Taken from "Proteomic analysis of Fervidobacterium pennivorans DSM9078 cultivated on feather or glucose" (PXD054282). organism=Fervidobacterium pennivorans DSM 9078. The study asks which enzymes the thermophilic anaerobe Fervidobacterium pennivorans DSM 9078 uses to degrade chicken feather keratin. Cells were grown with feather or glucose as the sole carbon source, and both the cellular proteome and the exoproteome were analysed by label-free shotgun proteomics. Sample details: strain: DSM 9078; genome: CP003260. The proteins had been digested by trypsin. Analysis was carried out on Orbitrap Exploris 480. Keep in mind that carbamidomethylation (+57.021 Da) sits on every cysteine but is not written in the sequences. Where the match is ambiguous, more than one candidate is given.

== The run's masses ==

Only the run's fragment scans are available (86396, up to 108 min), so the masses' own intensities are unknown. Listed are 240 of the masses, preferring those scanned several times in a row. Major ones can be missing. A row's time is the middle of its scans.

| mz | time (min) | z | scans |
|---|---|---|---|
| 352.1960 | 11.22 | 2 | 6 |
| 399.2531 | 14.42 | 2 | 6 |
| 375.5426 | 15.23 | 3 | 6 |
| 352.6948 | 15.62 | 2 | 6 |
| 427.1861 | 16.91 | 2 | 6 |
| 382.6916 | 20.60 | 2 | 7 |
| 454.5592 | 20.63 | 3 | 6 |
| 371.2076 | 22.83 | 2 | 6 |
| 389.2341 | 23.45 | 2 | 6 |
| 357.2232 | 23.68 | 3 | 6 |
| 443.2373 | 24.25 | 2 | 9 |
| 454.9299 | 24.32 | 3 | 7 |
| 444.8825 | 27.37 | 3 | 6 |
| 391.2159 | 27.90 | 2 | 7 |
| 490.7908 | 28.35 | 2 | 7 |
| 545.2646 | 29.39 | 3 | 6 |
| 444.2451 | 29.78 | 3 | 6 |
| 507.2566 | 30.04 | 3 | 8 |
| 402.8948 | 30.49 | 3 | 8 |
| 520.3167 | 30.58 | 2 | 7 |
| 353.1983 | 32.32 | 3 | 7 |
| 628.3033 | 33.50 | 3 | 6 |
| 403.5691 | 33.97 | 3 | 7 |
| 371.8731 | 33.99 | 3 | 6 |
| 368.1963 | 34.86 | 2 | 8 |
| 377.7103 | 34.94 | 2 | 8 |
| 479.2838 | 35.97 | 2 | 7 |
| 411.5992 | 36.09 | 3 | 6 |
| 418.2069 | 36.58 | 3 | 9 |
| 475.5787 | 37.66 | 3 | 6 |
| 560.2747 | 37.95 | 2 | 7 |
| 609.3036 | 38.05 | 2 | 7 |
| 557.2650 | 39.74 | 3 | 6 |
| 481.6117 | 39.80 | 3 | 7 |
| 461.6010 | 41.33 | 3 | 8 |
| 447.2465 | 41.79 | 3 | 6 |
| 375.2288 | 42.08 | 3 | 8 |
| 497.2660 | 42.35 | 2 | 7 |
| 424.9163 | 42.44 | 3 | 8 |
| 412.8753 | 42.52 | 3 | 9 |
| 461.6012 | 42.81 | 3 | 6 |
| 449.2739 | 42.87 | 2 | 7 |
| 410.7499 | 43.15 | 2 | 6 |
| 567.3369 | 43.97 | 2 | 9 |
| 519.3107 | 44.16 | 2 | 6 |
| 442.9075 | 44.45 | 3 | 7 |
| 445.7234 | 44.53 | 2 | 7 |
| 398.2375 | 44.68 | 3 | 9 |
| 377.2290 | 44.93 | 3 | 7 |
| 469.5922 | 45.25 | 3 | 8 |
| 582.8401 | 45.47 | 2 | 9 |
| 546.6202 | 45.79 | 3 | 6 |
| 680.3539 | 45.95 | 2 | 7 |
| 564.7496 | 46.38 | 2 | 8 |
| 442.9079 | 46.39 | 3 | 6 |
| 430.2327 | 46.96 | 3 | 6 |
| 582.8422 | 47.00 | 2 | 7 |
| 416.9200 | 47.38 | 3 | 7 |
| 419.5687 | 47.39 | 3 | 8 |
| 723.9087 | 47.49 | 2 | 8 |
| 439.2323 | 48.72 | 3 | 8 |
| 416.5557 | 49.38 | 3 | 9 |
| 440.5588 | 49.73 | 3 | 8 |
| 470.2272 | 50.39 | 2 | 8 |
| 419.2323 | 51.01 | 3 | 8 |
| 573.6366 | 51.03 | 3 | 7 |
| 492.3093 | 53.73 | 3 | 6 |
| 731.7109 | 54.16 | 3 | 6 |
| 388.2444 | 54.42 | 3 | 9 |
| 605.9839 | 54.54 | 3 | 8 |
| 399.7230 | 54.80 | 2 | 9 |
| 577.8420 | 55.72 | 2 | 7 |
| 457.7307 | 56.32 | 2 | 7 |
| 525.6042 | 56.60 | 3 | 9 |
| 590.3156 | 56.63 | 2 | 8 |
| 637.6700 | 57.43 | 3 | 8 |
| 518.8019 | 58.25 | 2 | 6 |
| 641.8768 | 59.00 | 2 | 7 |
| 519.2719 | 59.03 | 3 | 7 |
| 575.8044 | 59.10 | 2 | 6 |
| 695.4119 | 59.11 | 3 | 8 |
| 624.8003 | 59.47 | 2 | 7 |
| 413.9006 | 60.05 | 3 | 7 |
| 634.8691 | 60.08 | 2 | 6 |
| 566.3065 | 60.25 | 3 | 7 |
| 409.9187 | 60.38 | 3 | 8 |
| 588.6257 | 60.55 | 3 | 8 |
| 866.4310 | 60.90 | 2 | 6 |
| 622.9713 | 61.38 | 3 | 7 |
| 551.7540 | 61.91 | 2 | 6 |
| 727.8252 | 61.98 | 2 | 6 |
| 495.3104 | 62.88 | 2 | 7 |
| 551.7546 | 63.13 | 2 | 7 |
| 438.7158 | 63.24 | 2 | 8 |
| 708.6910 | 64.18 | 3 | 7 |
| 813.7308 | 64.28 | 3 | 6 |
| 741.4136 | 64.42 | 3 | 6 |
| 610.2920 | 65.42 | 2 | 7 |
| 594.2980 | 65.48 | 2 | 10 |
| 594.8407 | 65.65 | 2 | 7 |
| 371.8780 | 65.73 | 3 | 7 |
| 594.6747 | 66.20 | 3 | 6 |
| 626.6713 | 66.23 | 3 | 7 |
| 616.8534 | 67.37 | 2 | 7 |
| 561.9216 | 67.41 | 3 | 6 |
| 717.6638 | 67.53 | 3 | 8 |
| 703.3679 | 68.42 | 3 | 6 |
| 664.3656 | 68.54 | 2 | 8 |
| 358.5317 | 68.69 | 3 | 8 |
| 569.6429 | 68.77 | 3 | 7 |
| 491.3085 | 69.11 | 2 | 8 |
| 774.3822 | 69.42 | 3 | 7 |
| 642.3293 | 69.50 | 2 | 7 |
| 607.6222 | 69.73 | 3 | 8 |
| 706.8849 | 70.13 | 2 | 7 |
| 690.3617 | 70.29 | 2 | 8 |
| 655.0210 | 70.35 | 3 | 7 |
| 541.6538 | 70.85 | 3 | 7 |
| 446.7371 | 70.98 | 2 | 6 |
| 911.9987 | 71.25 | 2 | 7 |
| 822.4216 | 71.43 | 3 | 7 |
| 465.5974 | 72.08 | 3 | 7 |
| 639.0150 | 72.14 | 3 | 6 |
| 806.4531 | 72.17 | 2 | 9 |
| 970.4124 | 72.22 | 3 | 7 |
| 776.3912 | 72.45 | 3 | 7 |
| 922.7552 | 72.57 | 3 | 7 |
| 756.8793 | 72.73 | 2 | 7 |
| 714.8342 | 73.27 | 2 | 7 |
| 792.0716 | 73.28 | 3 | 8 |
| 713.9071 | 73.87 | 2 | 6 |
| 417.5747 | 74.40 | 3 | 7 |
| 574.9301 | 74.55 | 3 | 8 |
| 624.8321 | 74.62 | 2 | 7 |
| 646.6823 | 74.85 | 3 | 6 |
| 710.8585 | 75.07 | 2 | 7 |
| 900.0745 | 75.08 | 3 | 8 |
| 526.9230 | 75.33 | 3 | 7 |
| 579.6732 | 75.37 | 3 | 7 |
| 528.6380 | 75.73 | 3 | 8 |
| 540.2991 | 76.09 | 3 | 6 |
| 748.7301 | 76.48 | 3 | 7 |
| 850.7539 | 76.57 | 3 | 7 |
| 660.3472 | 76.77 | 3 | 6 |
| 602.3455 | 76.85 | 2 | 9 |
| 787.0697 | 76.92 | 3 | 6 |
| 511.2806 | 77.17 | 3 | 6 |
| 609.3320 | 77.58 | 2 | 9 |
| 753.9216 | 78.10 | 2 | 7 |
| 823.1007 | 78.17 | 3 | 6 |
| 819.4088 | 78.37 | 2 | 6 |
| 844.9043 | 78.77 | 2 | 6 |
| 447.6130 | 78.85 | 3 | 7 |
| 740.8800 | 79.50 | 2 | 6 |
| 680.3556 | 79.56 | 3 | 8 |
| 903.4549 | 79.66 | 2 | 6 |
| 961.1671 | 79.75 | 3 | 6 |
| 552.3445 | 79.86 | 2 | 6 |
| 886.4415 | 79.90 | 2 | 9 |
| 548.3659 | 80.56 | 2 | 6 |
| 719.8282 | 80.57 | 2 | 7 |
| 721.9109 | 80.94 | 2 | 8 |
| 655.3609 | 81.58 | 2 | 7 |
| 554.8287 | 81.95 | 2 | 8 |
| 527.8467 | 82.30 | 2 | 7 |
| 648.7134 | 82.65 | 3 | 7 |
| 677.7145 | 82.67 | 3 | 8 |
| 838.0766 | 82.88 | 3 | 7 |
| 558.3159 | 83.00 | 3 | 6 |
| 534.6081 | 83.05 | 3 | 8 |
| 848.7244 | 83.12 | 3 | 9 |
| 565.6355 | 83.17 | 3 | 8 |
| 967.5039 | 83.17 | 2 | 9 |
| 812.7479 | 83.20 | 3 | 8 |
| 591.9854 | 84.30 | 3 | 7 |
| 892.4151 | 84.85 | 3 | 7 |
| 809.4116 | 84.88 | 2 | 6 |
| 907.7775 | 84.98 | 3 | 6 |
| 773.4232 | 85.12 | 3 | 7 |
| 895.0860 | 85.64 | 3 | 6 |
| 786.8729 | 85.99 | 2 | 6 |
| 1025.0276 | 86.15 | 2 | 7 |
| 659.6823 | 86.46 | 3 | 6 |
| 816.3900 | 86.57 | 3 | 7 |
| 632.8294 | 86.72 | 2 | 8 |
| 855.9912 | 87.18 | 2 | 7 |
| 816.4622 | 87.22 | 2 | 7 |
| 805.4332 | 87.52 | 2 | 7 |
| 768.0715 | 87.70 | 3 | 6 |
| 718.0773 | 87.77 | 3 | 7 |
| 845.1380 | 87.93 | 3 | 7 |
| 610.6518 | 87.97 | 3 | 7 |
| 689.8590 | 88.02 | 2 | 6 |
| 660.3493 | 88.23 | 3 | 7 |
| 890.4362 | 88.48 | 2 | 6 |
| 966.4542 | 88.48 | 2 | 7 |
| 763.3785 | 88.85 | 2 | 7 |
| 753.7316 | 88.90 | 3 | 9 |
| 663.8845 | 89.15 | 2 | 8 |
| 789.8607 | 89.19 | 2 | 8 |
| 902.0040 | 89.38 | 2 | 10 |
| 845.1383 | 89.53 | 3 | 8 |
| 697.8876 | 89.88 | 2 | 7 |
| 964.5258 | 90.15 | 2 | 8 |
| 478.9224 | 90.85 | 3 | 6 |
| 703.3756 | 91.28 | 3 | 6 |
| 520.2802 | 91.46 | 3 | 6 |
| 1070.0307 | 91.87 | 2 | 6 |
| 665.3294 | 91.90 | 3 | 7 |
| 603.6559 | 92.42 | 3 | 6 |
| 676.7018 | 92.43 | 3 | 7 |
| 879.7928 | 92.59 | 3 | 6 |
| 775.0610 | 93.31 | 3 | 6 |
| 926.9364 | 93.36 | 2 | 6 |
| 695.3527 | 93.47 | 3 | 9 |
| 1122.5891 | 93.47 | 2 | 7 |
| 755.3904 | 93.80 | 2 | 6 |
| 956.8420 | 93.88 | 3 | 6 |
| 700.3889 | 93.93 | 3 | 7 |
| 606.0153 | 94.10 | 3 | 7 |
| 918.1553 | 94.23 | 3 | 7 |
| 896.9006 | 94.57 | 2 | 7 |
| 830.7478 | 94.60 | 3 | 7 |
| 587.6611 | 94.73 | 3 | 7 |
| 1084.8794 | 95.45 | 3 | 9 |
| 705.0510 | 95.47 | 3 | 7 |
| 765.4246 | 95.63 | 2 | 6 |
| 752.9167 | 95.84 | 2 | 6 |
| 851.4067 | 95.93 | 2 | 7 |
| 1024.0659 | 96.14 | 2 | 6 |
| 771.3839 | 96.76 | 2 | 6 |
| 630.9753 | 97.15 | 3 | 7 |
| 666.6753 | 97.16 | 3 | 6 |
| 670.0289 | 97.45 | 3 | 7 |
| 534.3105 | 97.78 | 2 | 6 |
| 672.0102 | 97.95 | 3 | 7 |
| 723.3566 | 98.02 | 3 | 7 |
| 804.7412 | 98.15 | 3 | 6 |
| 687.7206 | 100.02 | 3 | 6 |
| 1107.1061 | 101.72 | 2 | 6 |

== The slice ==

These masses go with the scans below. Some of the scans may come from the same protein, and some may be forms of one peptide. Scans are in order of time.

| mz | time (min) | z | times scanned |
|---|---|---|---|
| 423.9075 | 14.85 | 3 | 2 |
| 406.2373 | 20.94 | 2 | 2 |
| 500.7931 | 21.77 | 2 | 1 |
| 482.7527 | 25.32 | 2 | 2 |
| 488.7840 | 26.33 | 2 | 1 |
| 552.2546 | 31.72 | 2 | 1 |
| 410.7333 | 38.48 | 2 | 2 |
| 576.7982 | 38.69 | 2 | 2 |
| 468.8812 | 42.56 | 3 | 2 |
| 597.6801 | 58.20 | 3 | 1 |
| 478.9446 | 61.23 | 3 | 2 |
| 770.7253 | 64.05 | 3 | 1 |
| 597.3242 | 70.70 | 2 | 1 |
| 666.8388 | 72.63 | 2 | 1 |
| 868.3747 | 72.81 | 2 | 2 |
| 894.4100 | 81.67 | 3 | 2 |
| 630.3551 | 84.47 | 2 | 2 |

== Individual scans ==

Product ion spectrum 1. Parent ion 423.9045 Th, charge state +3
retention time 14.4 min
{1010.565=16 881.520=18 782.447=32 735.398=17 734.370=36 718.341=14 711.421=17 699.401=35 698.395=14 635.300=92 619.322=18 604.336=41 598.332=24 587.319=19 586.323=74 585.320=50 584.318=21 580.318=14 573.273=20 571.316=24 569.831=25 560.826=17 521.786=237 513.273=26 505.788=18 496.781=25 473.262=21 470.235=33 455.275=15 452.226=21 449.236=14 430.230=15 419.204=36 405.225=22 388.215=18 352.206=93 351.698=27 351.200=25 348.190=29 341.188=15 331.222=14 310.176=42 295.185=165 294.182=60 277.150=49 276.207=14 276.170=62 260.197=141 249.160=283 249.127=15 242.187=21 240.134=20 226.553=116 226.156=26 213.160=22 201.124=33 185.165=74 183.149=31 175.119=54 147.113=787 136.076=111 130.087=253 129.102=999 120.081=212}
ID: MKEVALKEGHK, probability 99%
Peak labels: 129.102 is y1-H2O, 130.087 is y1-NH3, 147.113 is y1, 341.188 is y3, 452.226 is y4-H2O, 470.235 is y4, 496.781 is y9-H2O^2, 505.788 is y9^2, 560.826 is y10-H2O^2, 569.831 is y10^2, 580.318 is y5-H2O, 598.332 is y5, 711.421 is y6, 782.447 is y7, 881.520 is y8, 1010.565 is y9

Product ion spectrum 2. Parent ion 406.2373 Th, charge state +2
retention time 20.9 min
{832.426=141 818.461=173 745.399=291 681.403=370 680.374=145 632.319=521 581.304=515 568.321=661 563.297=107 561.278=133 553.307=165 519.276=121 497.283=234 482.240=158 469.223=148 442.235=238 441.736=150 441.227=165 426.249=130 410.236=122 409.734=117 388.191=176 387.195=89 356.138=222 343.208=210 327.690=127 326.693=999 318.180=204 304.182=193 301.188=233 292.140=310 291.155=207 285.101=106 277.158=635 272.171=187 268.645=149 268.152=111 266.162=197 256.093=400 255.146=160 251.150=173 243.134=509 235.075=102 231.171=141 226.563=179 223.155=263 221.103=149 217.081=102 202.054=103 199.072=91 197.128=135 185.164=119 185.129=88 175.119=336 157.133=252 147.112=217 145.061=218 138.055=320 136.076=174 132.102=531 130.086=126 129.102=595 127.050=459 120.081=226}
ID: none found

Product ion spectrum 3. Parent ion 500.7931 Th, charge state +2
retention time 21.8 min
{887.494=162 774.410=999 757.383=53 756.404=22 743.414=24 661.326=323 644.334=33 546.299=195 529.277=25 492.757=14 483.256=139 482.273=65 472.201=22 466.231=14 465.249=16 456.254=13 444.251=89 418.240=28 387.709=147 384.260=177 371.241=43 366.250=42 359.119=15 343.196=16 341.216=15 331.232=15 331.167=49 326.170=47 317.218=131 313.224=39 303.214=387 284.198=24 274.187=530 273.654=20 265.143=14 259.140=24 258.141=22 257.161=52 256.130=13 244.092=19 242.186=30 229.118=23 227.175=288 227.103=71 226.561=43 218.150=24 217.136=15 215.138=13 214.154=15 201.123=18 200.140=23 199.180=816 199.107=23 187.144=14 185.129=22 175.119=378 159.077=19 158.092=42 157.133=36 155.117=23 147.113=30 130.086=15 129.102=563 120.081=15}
ID: IILDQDKR, probability 99%
Peak labels: 158.092 is y1-NH3, 175.119 is y1, 199.180 is a2, 201.123 is internal LD-CO, 227.175 is b2, 229.118 is internal LD, 244.092 is internal DQ, 265.143 is y4-NH3^2, 273.654 is y4^2, 303.214 is y2, 331.167 is y5^2, 359.119 is internal DQD, 387.709 is y6^2, 418.240 is y3, 444.251 is y7^2, 472.201 is internal LDQD, 529.277 is y4-NH3, 546.299 is y4, 661.326 is y5, 756.404 is y6-H2O, 757.383 is y6-NH3, 774.410 is y6, 887.494 is y7

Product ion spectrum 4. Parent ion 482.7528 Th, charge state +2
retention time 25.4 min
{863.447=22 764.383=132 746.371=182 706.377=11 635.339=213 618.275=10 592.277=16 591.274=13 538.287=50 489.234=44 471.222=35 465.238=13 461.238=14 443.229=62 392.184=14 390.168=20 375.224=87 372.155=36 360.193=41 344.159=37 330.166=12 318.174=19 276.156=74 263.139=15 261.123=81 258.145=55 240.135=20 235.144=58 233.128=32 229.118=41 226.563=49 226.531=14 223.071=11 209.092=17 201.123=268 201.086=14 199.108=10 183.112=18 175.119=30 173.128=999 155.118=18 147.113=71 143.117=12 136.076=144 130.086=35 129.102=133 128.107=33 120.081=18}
ID: TVEPYVEK, probability 99%
Peak labels: 129.102 is y1-H2O, 130.086 is y1-NH3, 136.076 is imm(Y), 147.113 is y1, 173.128 is a2, 183.112 is b2-H2O, 201.123 is b2, 229.118 is internal VE, 233.128 is internal PY-CO, 235.144 is internal YV-CO, 258.145 is y2-H2O, 261.123 is internal PY, 263.139 is internal YV, 276.156 is y2, 318.174 is y5^2, 330.166 is b3, 360.193 is internal PYV, 372.155 is internal EPY-H2O, 375.224 is y3, 390.168 is internal EPY, 392.184 is internal YVE, 489.234 is internal VEPY, 538.287 is y4, 635.339 is y5, 746.371 is y6-H2O, 764.383 is y6, 863.447 is y7

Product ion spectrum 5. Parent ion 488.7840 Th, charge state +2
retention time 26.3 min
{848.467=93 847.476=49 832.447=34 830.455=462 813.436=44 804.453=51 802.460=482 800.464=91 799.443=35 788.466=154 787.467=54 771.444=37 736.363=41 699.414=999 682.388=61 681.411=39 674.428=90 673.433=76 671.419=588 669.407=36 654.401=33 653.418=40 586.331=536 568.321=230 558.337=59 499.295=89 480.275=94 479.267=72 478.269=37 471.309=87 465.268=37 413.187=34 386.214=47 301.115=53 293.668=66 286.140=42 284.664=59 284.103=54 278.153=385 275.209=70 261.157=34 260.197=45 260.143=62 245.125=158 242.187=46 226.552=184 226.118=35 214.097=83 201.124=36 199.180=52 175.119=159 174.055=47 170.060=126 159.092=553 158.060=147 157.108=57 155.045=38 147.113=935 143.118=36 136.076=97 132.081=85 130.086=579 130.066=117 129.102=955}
ID: RQTLSLMK, probability 99%
Peak labels: 129.102 is y1-H2O, 130.086 is y1-NH3, 147.113 is y1, 201.124 is internal LS, 260.143 is y2-H2O, 278.153 is y2, 284.664 is b5-H2O^2, 293.668 is b5^2, 386.214 is b3, 478.269 is y4, 480.275 is precursor-NH3^2, 499.295 is b4, 558.337 is a5, 568.321 is b5-H2O, 586.331 is b5, 671.419 is a6, 682.388 is b6-NH3, 699.414 is b6, 802.460 is a7, 830.455 is b7

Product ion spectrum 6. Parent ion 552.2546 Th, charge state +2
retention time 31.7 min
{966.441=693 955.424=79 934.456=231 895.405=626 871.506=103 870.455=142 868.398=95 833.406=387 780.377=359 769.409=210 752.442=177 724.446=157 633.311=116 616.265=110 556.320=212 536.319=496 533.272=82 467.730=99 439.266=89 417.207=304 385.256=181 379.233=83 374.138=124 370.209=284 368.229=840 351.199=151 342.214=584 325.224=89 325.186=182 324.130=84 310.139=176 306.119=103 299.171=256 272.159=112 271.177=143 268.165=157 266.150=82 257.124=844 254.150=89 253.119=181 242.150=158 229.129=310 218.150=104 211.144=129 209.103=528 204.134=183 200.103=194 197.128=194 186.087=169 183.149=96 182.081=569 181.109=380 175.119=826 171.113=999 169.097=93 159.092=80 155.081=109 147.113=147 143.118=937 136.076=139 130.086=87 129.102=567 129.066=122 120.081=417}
ID: HADFWNSAR, probability 99%
Peak labels: 120.081 is imm(F), 159.092 is imm(W), 175.119 is y1, 181.109 is a2, 209.103 is b2, 229.129 is y2-NH3, 306.119 is b3-H2O, 324.130 is b3, 633.311 is y5, 780.377 is y6, 895.405 is y7, 966.441 is y8

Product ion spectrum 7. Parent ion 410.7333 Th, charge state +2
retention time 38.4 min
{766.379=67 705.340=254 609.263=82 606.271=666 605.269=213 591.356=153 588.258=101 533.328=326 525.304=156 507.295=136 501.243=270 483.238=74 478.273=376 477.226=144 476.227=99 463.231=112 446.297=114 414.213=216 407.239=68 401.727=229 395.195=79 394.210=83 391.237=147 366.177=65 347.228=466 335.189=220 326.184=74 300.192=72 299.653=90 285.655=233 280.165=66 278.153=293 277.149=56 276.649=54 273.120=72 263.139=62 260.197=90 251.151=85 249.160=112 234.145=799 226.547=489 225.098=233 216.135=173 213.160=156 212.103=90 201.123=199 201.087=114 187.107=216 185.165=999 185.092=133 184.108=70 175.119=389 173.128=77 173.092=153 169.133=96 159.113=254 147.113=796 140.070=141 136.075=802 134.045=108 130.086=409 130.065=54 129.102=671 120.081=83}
Compared with scan 5, this peptide measures about 156.10 Da lighter. The peaks in common include scan 5's y1, y2 and y4.
ID: QTLSLMK, probability 98%
Peak labels: 129.102 is y1-H2O, 130.086 is y1-NH3, 147.113 is y1, 212.103 is b2-H2O, 278.153 is y2, 391.237 is y3, 401.727 is precursor-H2O^2, 478.273 is y4, 525.304 is b5-H2O, 591.356 is y5
Further peaks fit a co-eluting peptide: YIHSPVSVISK, charge 3, m/z 410.57; its peaks: 234.145 is y2, 347.228 is y3, 414.213 is b3, 446.297 is y4, 501.243 is b4, 533.328 is y5

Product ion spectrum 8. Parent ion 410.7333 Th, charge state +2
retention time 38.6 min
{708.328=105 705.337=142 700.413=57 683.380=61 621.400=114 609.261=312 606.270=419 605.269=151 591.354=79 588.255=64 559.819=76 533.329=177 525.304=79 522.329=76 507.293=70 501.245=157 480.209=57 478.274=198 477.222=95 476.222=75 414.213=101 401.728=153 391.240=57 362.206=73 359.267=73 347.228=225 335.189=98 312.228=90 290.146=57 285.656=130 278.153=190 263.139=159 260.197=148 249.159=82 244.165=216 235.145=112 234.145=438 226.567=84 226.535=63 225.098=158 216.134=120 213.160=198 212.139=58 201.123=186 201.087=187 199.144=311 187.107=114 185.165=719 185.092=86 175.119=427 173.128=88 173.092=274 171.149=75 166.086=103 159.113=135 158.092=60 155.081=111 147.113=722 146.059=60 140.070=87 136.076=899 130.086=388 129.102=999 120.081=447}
The same precursor as scan 7 and at about the same time. The peaks in common include that scan's y1, y2, y3, y4 and y5.
ID: QTLSLMK, probability 99%
Peak labels: 129.102 is y1-H2O, 130.086 is y1-NH3, 147.113 is y1, 278.153 is y2, 391.240 is y3, 401.728 is precursor-H2O^2, 478.274 is y4, 525.304 is b5-H2O, 591.354 is y5
Further peaks fit a co-eluting peptide: YIHSPVSVISK, charge 3, m/z 410.57; its peaks: 234.145 is y2, 347.228 is y3, 414.213 is b3, 501.245 is b4, 533.329 is y5

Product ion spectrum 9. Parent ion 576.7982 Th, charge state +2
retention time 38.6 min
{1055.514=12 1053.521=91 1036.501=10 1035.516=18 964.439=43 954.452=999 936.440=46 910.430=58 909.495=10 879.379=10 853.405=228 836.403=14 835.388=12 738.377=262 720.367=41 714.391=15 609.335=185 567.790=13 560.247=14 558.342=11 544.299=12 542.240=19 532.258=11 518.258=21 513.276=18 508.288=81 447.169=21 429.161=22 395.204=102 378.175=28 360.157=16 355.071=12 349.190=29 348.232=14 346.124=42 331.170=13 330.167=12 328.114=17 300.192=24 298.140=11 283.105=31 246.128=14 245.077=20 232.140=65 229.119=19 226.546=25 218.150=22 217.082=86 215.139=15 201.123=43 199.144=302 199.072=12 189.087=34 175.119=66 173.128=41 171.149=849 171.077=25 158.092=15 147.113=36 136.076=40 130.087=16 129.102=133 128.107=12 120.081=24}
ID: VVTDETLYGR, probability 99%
Peak labels: 136.076 is imm(Y), 158.092 is y1-NH3, 171.149 is a2, 173.128 is internal VT-CO, 175.119 is y1, 189.087 is internal TD-CO, 199.072 is internal TD-H2O, 199.144 is b2, 201.123 is internal VT, 215.139 is internal TL, 217.082 is internal TD, 232.140 is y2, 245.077 is internal DE, 300.192 is b3, 328.114 is internal TDE-H2O, 346.124 is internal TDE, 378.175 is y3-NH3, 395.204 is y3, 447.169 is internal TDET, 508.288 is y4, 518.258 is y9-H2O^2, 567.790 is precursor-H2O^2, 609.335 is y5, 720.367 is y6-H2O, 738.377 is y6, 835.388 is y7-H2O, 853.405 is y7, 936.440 is y8-H2O, 954.452 is y8, 1035.516 is y9-H2O, 1036.501 is y9-NH3, 1053.521 is y9

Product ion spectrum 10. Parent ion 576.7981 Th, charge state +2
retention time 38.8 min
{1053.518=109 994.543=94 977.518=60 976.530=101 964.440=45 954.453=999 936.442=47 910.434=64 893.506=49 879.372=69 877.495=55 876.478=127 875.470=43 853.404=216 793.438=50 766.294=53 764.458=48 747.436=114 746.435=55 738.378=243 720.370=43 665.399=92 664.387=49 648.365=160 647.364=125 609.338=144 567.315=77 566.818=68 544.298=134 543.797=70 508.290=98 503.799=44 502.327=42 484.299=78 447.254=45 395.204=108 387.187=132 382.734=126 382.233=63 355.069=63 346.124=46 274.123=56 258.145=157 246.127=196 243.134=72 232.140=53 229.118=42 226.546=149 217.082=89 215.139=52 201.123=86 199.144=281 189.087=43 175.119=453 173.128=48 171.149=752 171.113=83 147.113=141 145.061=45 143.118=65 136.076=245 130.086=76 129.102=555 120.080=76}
Same precursor as scan 9 and at about the same time. Shared peaks include scan 9's y2, y3, y4, y5, y6, y7, y8 and y9.
ID: VVTDETLYGR, probability 99%
Peak labels: 136.076 is imm(Y), 171.149 is a2, 173.128 is internal VT-CO, 175.119 is y1, 189.087 is internal TD-CO, 199.144 is b2, 201.123 is internal VT, 215.139 is internal TL, 217.082 is internal TD, 232.140 is y2, 346.124 is internal TDE, 395.204 is y3, 508.290 is y4, 609.338 is y5, 720.370 is y6-H2O, 738.378 is y6, 853.404 is y7, 936.442 is y8-H2O, 954.453 is y8, 1053.518 is y9

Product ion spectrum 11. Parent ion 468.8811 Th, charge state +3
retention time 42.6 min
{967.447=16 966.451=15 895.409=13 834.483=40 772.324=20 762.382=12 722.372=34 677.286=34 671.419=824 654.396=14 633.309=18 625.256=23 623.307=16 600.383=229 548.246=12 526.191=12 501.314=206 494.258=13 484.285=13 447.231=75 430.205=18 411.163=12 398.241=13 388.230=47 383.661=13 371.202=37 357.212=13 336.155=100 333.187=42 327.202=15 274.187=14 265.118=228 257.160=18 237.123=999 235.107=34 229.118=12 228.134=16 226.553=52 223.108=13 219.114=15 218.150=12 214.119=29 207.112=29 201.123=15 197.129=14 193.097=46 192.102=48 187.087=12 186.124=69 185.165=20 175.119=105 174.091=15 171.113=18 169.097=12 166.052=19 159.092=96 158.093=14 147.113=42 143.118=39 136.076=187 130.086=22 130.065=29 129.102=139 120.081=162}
Compared with scan 6, the neutral mass is about 301.13 Da heavier. Recurring here: that scan's y1, y5 and y7. Shifted by that mass: scan 6's b3 to 625.256 (b6 here).
ID: VDSHADFWNSAR, probability 90%
Peak labels: 120.081 is imm(F), 158.093 is y1-NH3, 159.092 is imm(W), 175.119 is y1, 333.187 is y3, 430.205 is y4-NH3, 447.231 is y4, 625.256 is b6, 633.309 is y5, 772.324 is b7, 895.409 is y7

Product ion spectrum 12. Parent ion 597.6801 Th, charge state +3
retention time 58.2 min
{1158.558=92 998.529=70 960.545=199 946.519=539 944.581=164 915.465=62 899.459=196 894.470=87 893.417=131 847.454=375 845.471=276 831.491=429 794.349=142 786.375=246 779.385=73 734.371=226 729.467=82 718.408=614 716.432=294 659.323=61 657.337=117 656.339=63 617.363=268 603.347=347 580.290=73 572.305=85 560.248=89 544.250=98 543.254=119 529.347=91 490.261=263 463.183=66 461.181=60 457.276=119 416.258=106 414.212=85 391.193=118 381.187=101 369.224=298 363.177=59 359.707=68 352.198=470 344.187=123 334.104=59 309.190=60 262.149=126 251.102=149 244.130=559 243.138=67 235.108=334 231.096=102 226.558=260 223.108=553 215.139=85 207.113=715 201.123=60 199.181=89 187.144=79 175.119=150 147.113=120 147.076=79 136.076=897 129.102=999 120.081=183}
ID: IKESEFLIITGGKIDK, probability 90%
Peak labels: 120.081 is imm(F), 129.102 is y1-H2O, 147.113 is y1, 244.130 is y2-H2O, 309.190 is y6^2, 359.707 is y7^2, 416.258 is y8^2, 617.363 is y6, 718.408 is y7, 734.371 is b6, 831.491 is y8, 847.454 is b7, 944.581 is y9, 960.545 is b8

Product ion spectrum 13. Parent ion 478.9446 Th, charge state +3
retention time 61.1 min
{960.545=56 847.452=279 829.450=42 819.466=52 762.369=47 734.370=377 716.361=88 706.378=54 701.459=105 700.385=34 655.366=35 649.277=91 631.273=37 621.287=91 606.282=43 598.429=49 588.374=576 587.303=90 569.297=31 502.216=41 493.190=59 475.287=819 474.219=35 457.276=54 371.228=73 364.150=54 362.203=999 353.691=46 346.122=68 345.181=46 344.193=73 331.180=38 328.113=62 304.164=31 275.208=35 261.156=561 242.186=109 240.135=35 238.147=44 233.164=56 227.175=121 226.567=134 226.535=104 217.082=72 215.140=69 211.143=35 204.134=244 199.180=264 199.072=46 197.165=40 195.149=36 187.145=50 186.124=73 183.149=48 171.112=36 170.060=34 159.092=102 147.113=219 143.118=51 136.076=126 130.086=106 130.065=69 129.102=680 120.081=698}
Relative to scan 12, the neutral mass is about 356.21 Da lighter. Recurring here: that scan's b6, b7, b8 and y1. Shifted by that mass, divided by the ion's charge: that scan's y6 to 261.156 (y3 here), y7 to 362.203 (y4 here), y8 to 475.287 (y5 here), y8^2 to 238.147 (y5^2 here), y9 to 588.374 (y6 here).
ID: IKESEFLIITGGK, probability 99%
Peak labels: 120.081 is imm(F), 129.102 is y1-H2O, 130.086 is y1-NH3, 147.113 is y1, 186.124 is y2-H2O, 187.145 is internal IT-CO, 199.072 is internal ES-H2O, 199.180 is internal LI-CO, 204.134 is y2, 215.140 is internal IT, 217.082 is internal ES, 227.175 is internal LI, 238.147 is y5^2, 242.186 is b2, 261.156 is y3, 328.113 is internal ESE-H2O, 344.193 is y4-H2O, 346.122 is internal ESE, 362.203 is y4, 364.150 is internal SEF, 371.228 is b3, 457.276 is y5-H2O, 474.219 is internal KESE, 475.287 is y5, 493.190 is internal ESEF, 569.297 is b5-H2O, 587.303 is b5, 588.374 is y6, 701.459 is y7, 706.378 is a6, 716.361 is b6-H2O, 734.370 is b6, 819.466 is a7, 829.450 is b7-H2O, 847.452 is b7, 960.545 is b8

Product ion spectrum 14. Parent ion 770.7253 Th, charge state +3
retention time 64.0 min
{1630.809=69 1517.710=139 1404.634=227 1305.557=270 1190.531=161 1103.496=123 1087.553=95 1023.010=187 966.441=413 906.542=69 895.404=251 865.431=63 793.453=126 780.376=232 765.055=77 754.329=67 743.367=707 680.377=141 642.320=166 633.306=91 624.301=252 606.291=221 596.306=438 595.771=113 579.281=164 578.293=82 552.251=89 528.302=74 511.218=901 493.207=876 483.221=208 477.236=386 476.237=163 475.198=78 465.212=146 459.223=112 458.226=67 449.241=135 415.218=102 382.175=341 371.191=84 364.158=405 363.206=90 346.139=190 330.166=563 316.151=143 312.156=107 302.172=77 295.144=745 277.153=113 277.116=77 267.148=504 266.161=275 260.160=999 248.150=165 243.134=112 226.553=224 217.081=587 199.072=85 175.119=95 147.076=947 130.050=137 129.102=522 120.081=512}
Compared with scan 11, the neutral mass is about 905.53 Da heavier. Shared peaks include scan 11's y1, y5 and y7.
ID: HKSEVVLLVDSHADFWNSAR, probability 98%
Peak labels: 120.081 is imm(F), 175.119 is y1, 248.150 is b2-H2O, 266.161 is b2, 316.151 is internal SEV, 382.175 is y6-NH3^2, 415.218 is internal SEVV, 465.212 is b4-NH3, 552.251 is y9^2, 595.771 is y10^2, 633.306 is y5, 680.377 is b6, 765.055 is precursor-NH3^3, 780.376 is y6, 793.453 is b7, 865.431 is y15^2, 895.404 is y7, 906.542 is b8, 966.441 is y8, 1023.010 is y18^2, 1103.496 is y9, 1190.531 is y10, 1305.557 is y11, 1404.634 is y12, 1517.710 is y13, 1630.809 is y14

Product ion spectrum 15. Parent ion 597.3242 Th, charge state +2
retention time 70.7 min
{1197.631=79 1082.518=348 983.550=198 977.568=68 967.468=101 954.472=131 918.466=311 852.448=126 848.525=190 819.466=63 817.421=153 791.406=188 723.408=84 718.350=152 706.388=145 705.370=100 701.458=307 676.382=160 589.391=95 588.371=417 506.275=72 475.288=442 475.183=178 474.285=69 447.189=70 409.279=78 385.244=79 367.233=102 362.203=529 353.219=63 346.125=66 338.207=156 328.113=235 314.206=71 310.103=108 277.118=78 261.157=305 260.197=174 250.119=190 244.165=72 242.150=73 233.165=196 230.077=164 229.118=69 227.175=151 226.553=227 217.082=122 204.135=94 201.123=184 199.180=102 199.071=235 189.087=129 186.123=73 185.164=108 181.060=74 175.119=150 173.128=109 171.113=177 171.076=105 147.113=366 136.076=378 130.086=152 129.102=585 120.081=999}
Relative to scan 13, the neutral mass is about 241.18 Da lighter. Recurring here: that scan's y1, y2, y3, y4, y5, y6 and y7. Shifted by that mass: that scan's b5 to 346.125 (b3 here).
ID: ESEFLIITGGK, probability 99%
Peak labels: 120.081 is imm(F), 129.102 is y1-H2O, 130.086 is y1-NH3, 147.113 is y1, 186.123 is y2-H2O, 189.087 is a2, 199.071 is b2-H2O, 199.180 is internal LI-CO, 204.135 is y2, 217.082 is b2, 227.175 is internal LI, 261.157 is y3, 277.118 is internal EF, 328.113 is b3-H2O, 346.125 is b3, 362.203 is y4, 385.244 is internal IITG, 475.183 is b4-H2O, 475.288 is y5, 588.371 is y6, 701.458 is y7, 848.525 is y8, 977.568 is y9
Further peaks fit a co-eluting peptide: IGAYDGIMSLR, charge 2, m/z 598.31; its peaks: 171.113 is b2, 175.119 is y1, 242.150 is b3, 506.275 is y4, 676.382 is y6, 791.406 is y7, 954.472 is y8

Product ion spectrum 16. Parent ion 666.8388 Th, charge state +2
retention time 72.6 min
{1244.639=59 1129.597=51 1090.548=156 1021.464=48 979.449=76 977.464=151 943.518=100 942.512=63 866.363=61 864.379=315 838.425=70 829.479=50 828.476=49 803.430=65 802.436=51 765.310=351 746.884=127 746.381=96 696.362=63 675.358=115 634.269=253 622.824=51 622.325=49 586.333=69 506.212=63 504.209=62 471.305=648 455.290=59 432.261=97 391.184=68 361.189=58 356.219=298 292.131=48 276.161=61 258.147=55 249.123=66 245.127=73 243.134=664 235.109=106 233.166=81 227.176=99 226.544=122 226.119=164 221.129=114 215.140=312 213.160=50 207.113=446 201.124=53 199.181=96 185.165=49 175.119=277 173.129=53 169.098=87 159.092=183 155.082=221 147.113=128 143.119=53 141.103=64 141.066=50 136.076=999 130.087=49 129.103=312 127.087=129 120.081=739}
ID: IELLVMGADDEK, probability 99%
Peak labels: 129.103 is y1-H2O, 130.087 is y1-NH3, 147.113 is y1, 215.140 is a2, 243.134 is b2, 258.147 is y2-H2O, 356.219 is b3, 391.184 is y3, 455.290 is internal ELLV, 506.212 is y4, 634.269 is y6, 765.310 is y7, 864.379 is y8, 977.464 is y9, 1090.548 is y10

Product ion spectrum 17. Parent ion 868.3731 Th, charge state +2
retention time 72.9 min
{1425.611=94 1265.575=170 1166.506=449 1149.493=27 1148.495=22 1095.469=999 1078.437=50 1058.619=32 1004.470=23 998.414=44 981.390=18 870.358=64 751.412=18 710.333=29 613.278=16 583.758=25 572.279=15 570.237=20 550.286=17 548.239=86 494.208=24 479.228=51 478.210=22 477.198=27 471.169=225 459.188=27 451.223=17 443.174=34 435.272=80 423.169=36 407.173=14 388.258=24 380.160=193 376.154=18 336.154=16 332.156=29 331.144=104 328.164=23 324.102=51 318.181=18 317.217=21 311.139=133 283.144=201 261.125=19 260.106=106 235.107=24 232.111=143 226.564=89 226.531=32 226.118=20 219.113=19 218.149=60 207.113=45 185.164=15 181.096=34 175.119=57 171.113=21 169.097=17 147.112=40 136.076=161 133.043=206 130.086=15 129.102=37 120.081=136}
ID: FYCVAPQCCDFLR, probability 99%
Peak labels: 120.081 is imm(F), 133.043 is imm(C(cam)), 136.076 is imm(Y), 169.097 is internal AP, 171.113 is internal VA, 175.119 is y1, 226.118 is internal PQ, 232.111 is internal CV-CO, 260.106 is internal CV, 283.144 is a2, 311.139 is b2, 324.102 is internal YC, 331.144 is internal CVA, 423.169 is internal YCV, 435.272 is y3, 443.174 is a3, 471.169 is b3, 494.208 is internal YCVA, 548.239 is y8^2, 570.237 is b4, 583.758 is y9^2, 710.333 is y5, 870.358 is y6, 981.390 is y7-NH3, 998.414 is y7, 1078.437 is y8-NH3, 1095.469 is y8, 1148.495 is y9-H2O, 1149.493 is y9-H2O M+1, 1166.506 is y9, 1265.575 is y10, 1425.611 is y11

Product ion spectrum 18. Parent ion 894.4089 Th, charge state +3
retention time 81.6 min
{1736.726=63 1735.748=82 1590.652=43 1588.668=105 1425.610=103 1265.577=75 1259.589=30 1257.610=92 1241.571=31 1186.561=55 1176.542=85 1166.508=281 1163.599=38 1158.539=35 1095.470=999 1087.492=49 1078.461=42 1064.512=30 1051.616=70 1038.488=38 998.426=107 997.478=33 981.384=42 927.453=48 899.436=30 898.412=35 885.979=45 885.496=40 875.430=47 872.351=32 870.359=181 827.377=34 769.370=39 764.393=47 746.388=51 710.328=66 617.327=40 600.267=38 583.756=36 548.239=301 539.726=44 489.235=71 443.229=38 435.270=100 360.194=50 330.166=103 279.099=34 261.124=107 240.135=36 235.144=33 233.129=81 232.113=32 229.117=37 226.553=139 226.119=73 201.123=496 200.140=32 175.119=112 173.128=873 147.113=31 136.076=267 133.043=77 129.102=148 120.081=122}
Compared with scan 17, the neutral mass is about 945.47 Da heavier. Shared peaks include that scan's y6, y7, y8, y8^2, y9, y9^2, y10 and y11.
ID: TVEPYVEKFYCVAPQCCDFLR, probability 99%
Peak labels: 120.081 is imm(F), 133.043 is imm(C(cam)), 136.076 is imm(Y), 173.128 is a2, 175.119 is y1, 201.123 is b2, 226.119 is internal PQ, 229.117 is internal VE, 233.129 is internal PY-CO, 261.124 is internal PY, 330.166 is b3, 360.194 is internal PYV, 435.270 is y3, 489.235 is internal VEPY, 539.726 is y8-NH3^2, 548.239 is y8^2, 583.756 is y9^2, 617.327 is internal PYVEK, 710.328 is y5, 764.393 is internal PYVEKF, 870.359 is y6, 981.384 is y7-NH3, 998.426 is y7, 1095.470 is y8, 1166.508 is y9, 1176.542 is y18^2, 1265.577 is y10, 1425.610 is y11, 1588.668 is y12, 1735.748 is y13

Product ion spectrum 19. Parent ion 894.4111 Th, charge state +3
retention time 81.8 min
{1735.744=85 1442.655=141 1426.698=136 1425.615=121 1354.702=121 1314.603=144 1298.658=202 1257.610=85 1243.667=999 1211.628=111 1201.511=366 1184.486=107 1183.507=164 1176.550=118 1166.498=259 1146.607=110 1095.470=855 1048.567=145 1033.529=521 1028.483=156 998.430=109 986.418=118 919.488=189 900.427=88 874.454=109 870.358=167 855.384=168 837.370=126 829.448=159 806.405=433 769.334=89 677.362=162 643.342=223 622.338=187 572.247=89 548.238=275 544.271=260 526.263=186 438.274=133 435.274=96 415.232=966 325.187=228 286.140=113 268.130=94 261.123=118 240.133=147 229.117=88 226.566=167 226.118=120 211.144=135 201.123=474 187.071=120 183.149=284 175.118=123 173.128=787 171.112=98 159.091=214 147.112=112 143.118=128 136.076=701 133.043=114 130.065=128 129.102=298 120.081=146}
Same precursor as scan 18 and at about the same time. Recurring here: scan 18's y6, y7, y8, y8^2, y9, y11, y13 and y18^2.
ID: TVEPYVEKFYCVAPQCCDFLR, probability 99%
Peak labels: 120.081 is imm(F), 133.043 is imm(C(cam)), 136.076 is imm(Y), 173.128 is a2, 175.118 is y1, 201.123 is b2, 435.274 is y3, 548.238 is y8^2, 870.358 is y6, 998.430 is y7, 1095.470 is y8, 1166.498 is y9, 1176.550 is y18^2, 1425.615 is y11, 1735.744 is y13

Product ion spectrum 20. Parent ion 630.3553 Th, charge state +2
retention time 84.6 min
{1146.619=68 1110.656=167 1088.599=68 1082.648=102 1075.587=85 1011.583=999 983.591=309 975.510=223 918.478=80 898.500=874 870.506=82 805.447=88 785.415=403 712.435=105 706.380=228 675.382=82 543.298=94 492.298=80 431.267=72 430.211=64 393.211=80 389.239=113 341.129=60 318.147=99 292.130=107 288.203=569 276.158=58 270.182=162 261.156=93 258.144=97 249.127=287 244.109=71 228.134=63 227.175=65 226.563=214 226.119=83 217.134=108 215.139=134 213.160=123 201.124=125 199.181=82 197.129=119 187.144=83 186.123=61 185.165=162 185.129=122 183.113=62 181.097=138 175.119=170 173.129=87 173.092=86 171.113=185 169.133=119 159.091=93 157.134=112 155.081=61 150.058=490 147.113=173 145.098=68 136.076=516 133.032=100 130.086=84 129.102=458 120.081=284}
ID: IADSRIELLVM, probability 99%
Peak labels: 150.058 is y1, 157.134 is a2, 185.129 is b2, 249.127 is y2, 393.211 is b7^2, 785.415 is b7, 870.506 is a8, 898.500 is b8, 983.591 is a9, 1011.583 is b9, 1075.587 is y9, 1110.656 is b10, 1146.619 is y10

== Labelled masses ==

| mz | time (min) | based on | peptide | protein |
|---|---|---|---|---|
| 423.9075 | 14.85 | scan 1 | MKEVALKEGHK | Glycosyltransferase (H9U9S8) |
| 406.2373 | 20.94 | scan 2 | unassigned | - |
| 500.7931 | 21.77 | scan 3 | IILDQDKR | Glycosyltransferase (H9U9S8) |
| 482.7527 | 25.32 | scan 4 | TVEPYVEK | Glycosyltransferase (H9U9S8) |
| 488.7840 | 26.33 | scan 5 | RQTLSLMK | Glycosyltransferase (H9U9S8) |
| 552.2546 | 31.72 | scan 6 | HADFWNSAR | Glycosyltransferase (H9U9S8) |
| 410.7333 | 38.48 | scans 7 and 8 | QTLSLMK | Glycosyltransferase (H9U9S8) |
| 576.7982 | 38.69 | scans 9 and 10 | VVTDETLYGR | Glycosyltransferase (H9U9S8) |
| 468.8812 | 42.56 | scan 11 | VDSHADFWNSAR | Glycosyltransferase (H9U9S8) |
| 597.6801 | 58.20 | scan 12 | IKESEFLIITGGKIDK | Glycosyltransferase (H9U9S8) |
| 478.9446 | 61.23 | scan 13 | IKESEFLIITGGK | Glycosyltransferase (H9U9S8) |
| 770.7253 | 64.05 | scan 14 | HKSEVVLLVDSHADFWNSAR | Glycosyltransferase (H9U9S8) |
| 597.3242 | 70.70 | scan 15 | ESEFLIITGGK | Glycosyltransferase (H9U9S8) |
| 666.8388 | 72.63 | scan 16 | IELLVMGADDEK | Glycosyltransferase (H9U9S8) |
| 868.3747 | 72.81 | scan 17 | FYCVAPQCCDFLR | Glycosyltransferase (H9U9S8) |
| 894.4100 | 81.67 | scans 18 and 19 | TVEPYVEKFYCVAPQCCDFLR | Glycosyltransferase (H9U9S8) |
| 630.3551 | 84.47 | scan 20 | IADSRIELLVM | Glycosyltransferase (H9U9S8) |

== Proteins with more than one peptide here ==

- Scans 1, 3, 4, 5, 6, 7, 8, 9, 10, 11, 12, 13, 14, 15, 16, 17, 18, 19 and 20: 16 peptides of Glycosyltransferase (Ferpe_0109, H9U9S8). These scans cover residues 118-137, 156-176, 181-205, 218-233, 236-243 and 354-374 of its 401 residues.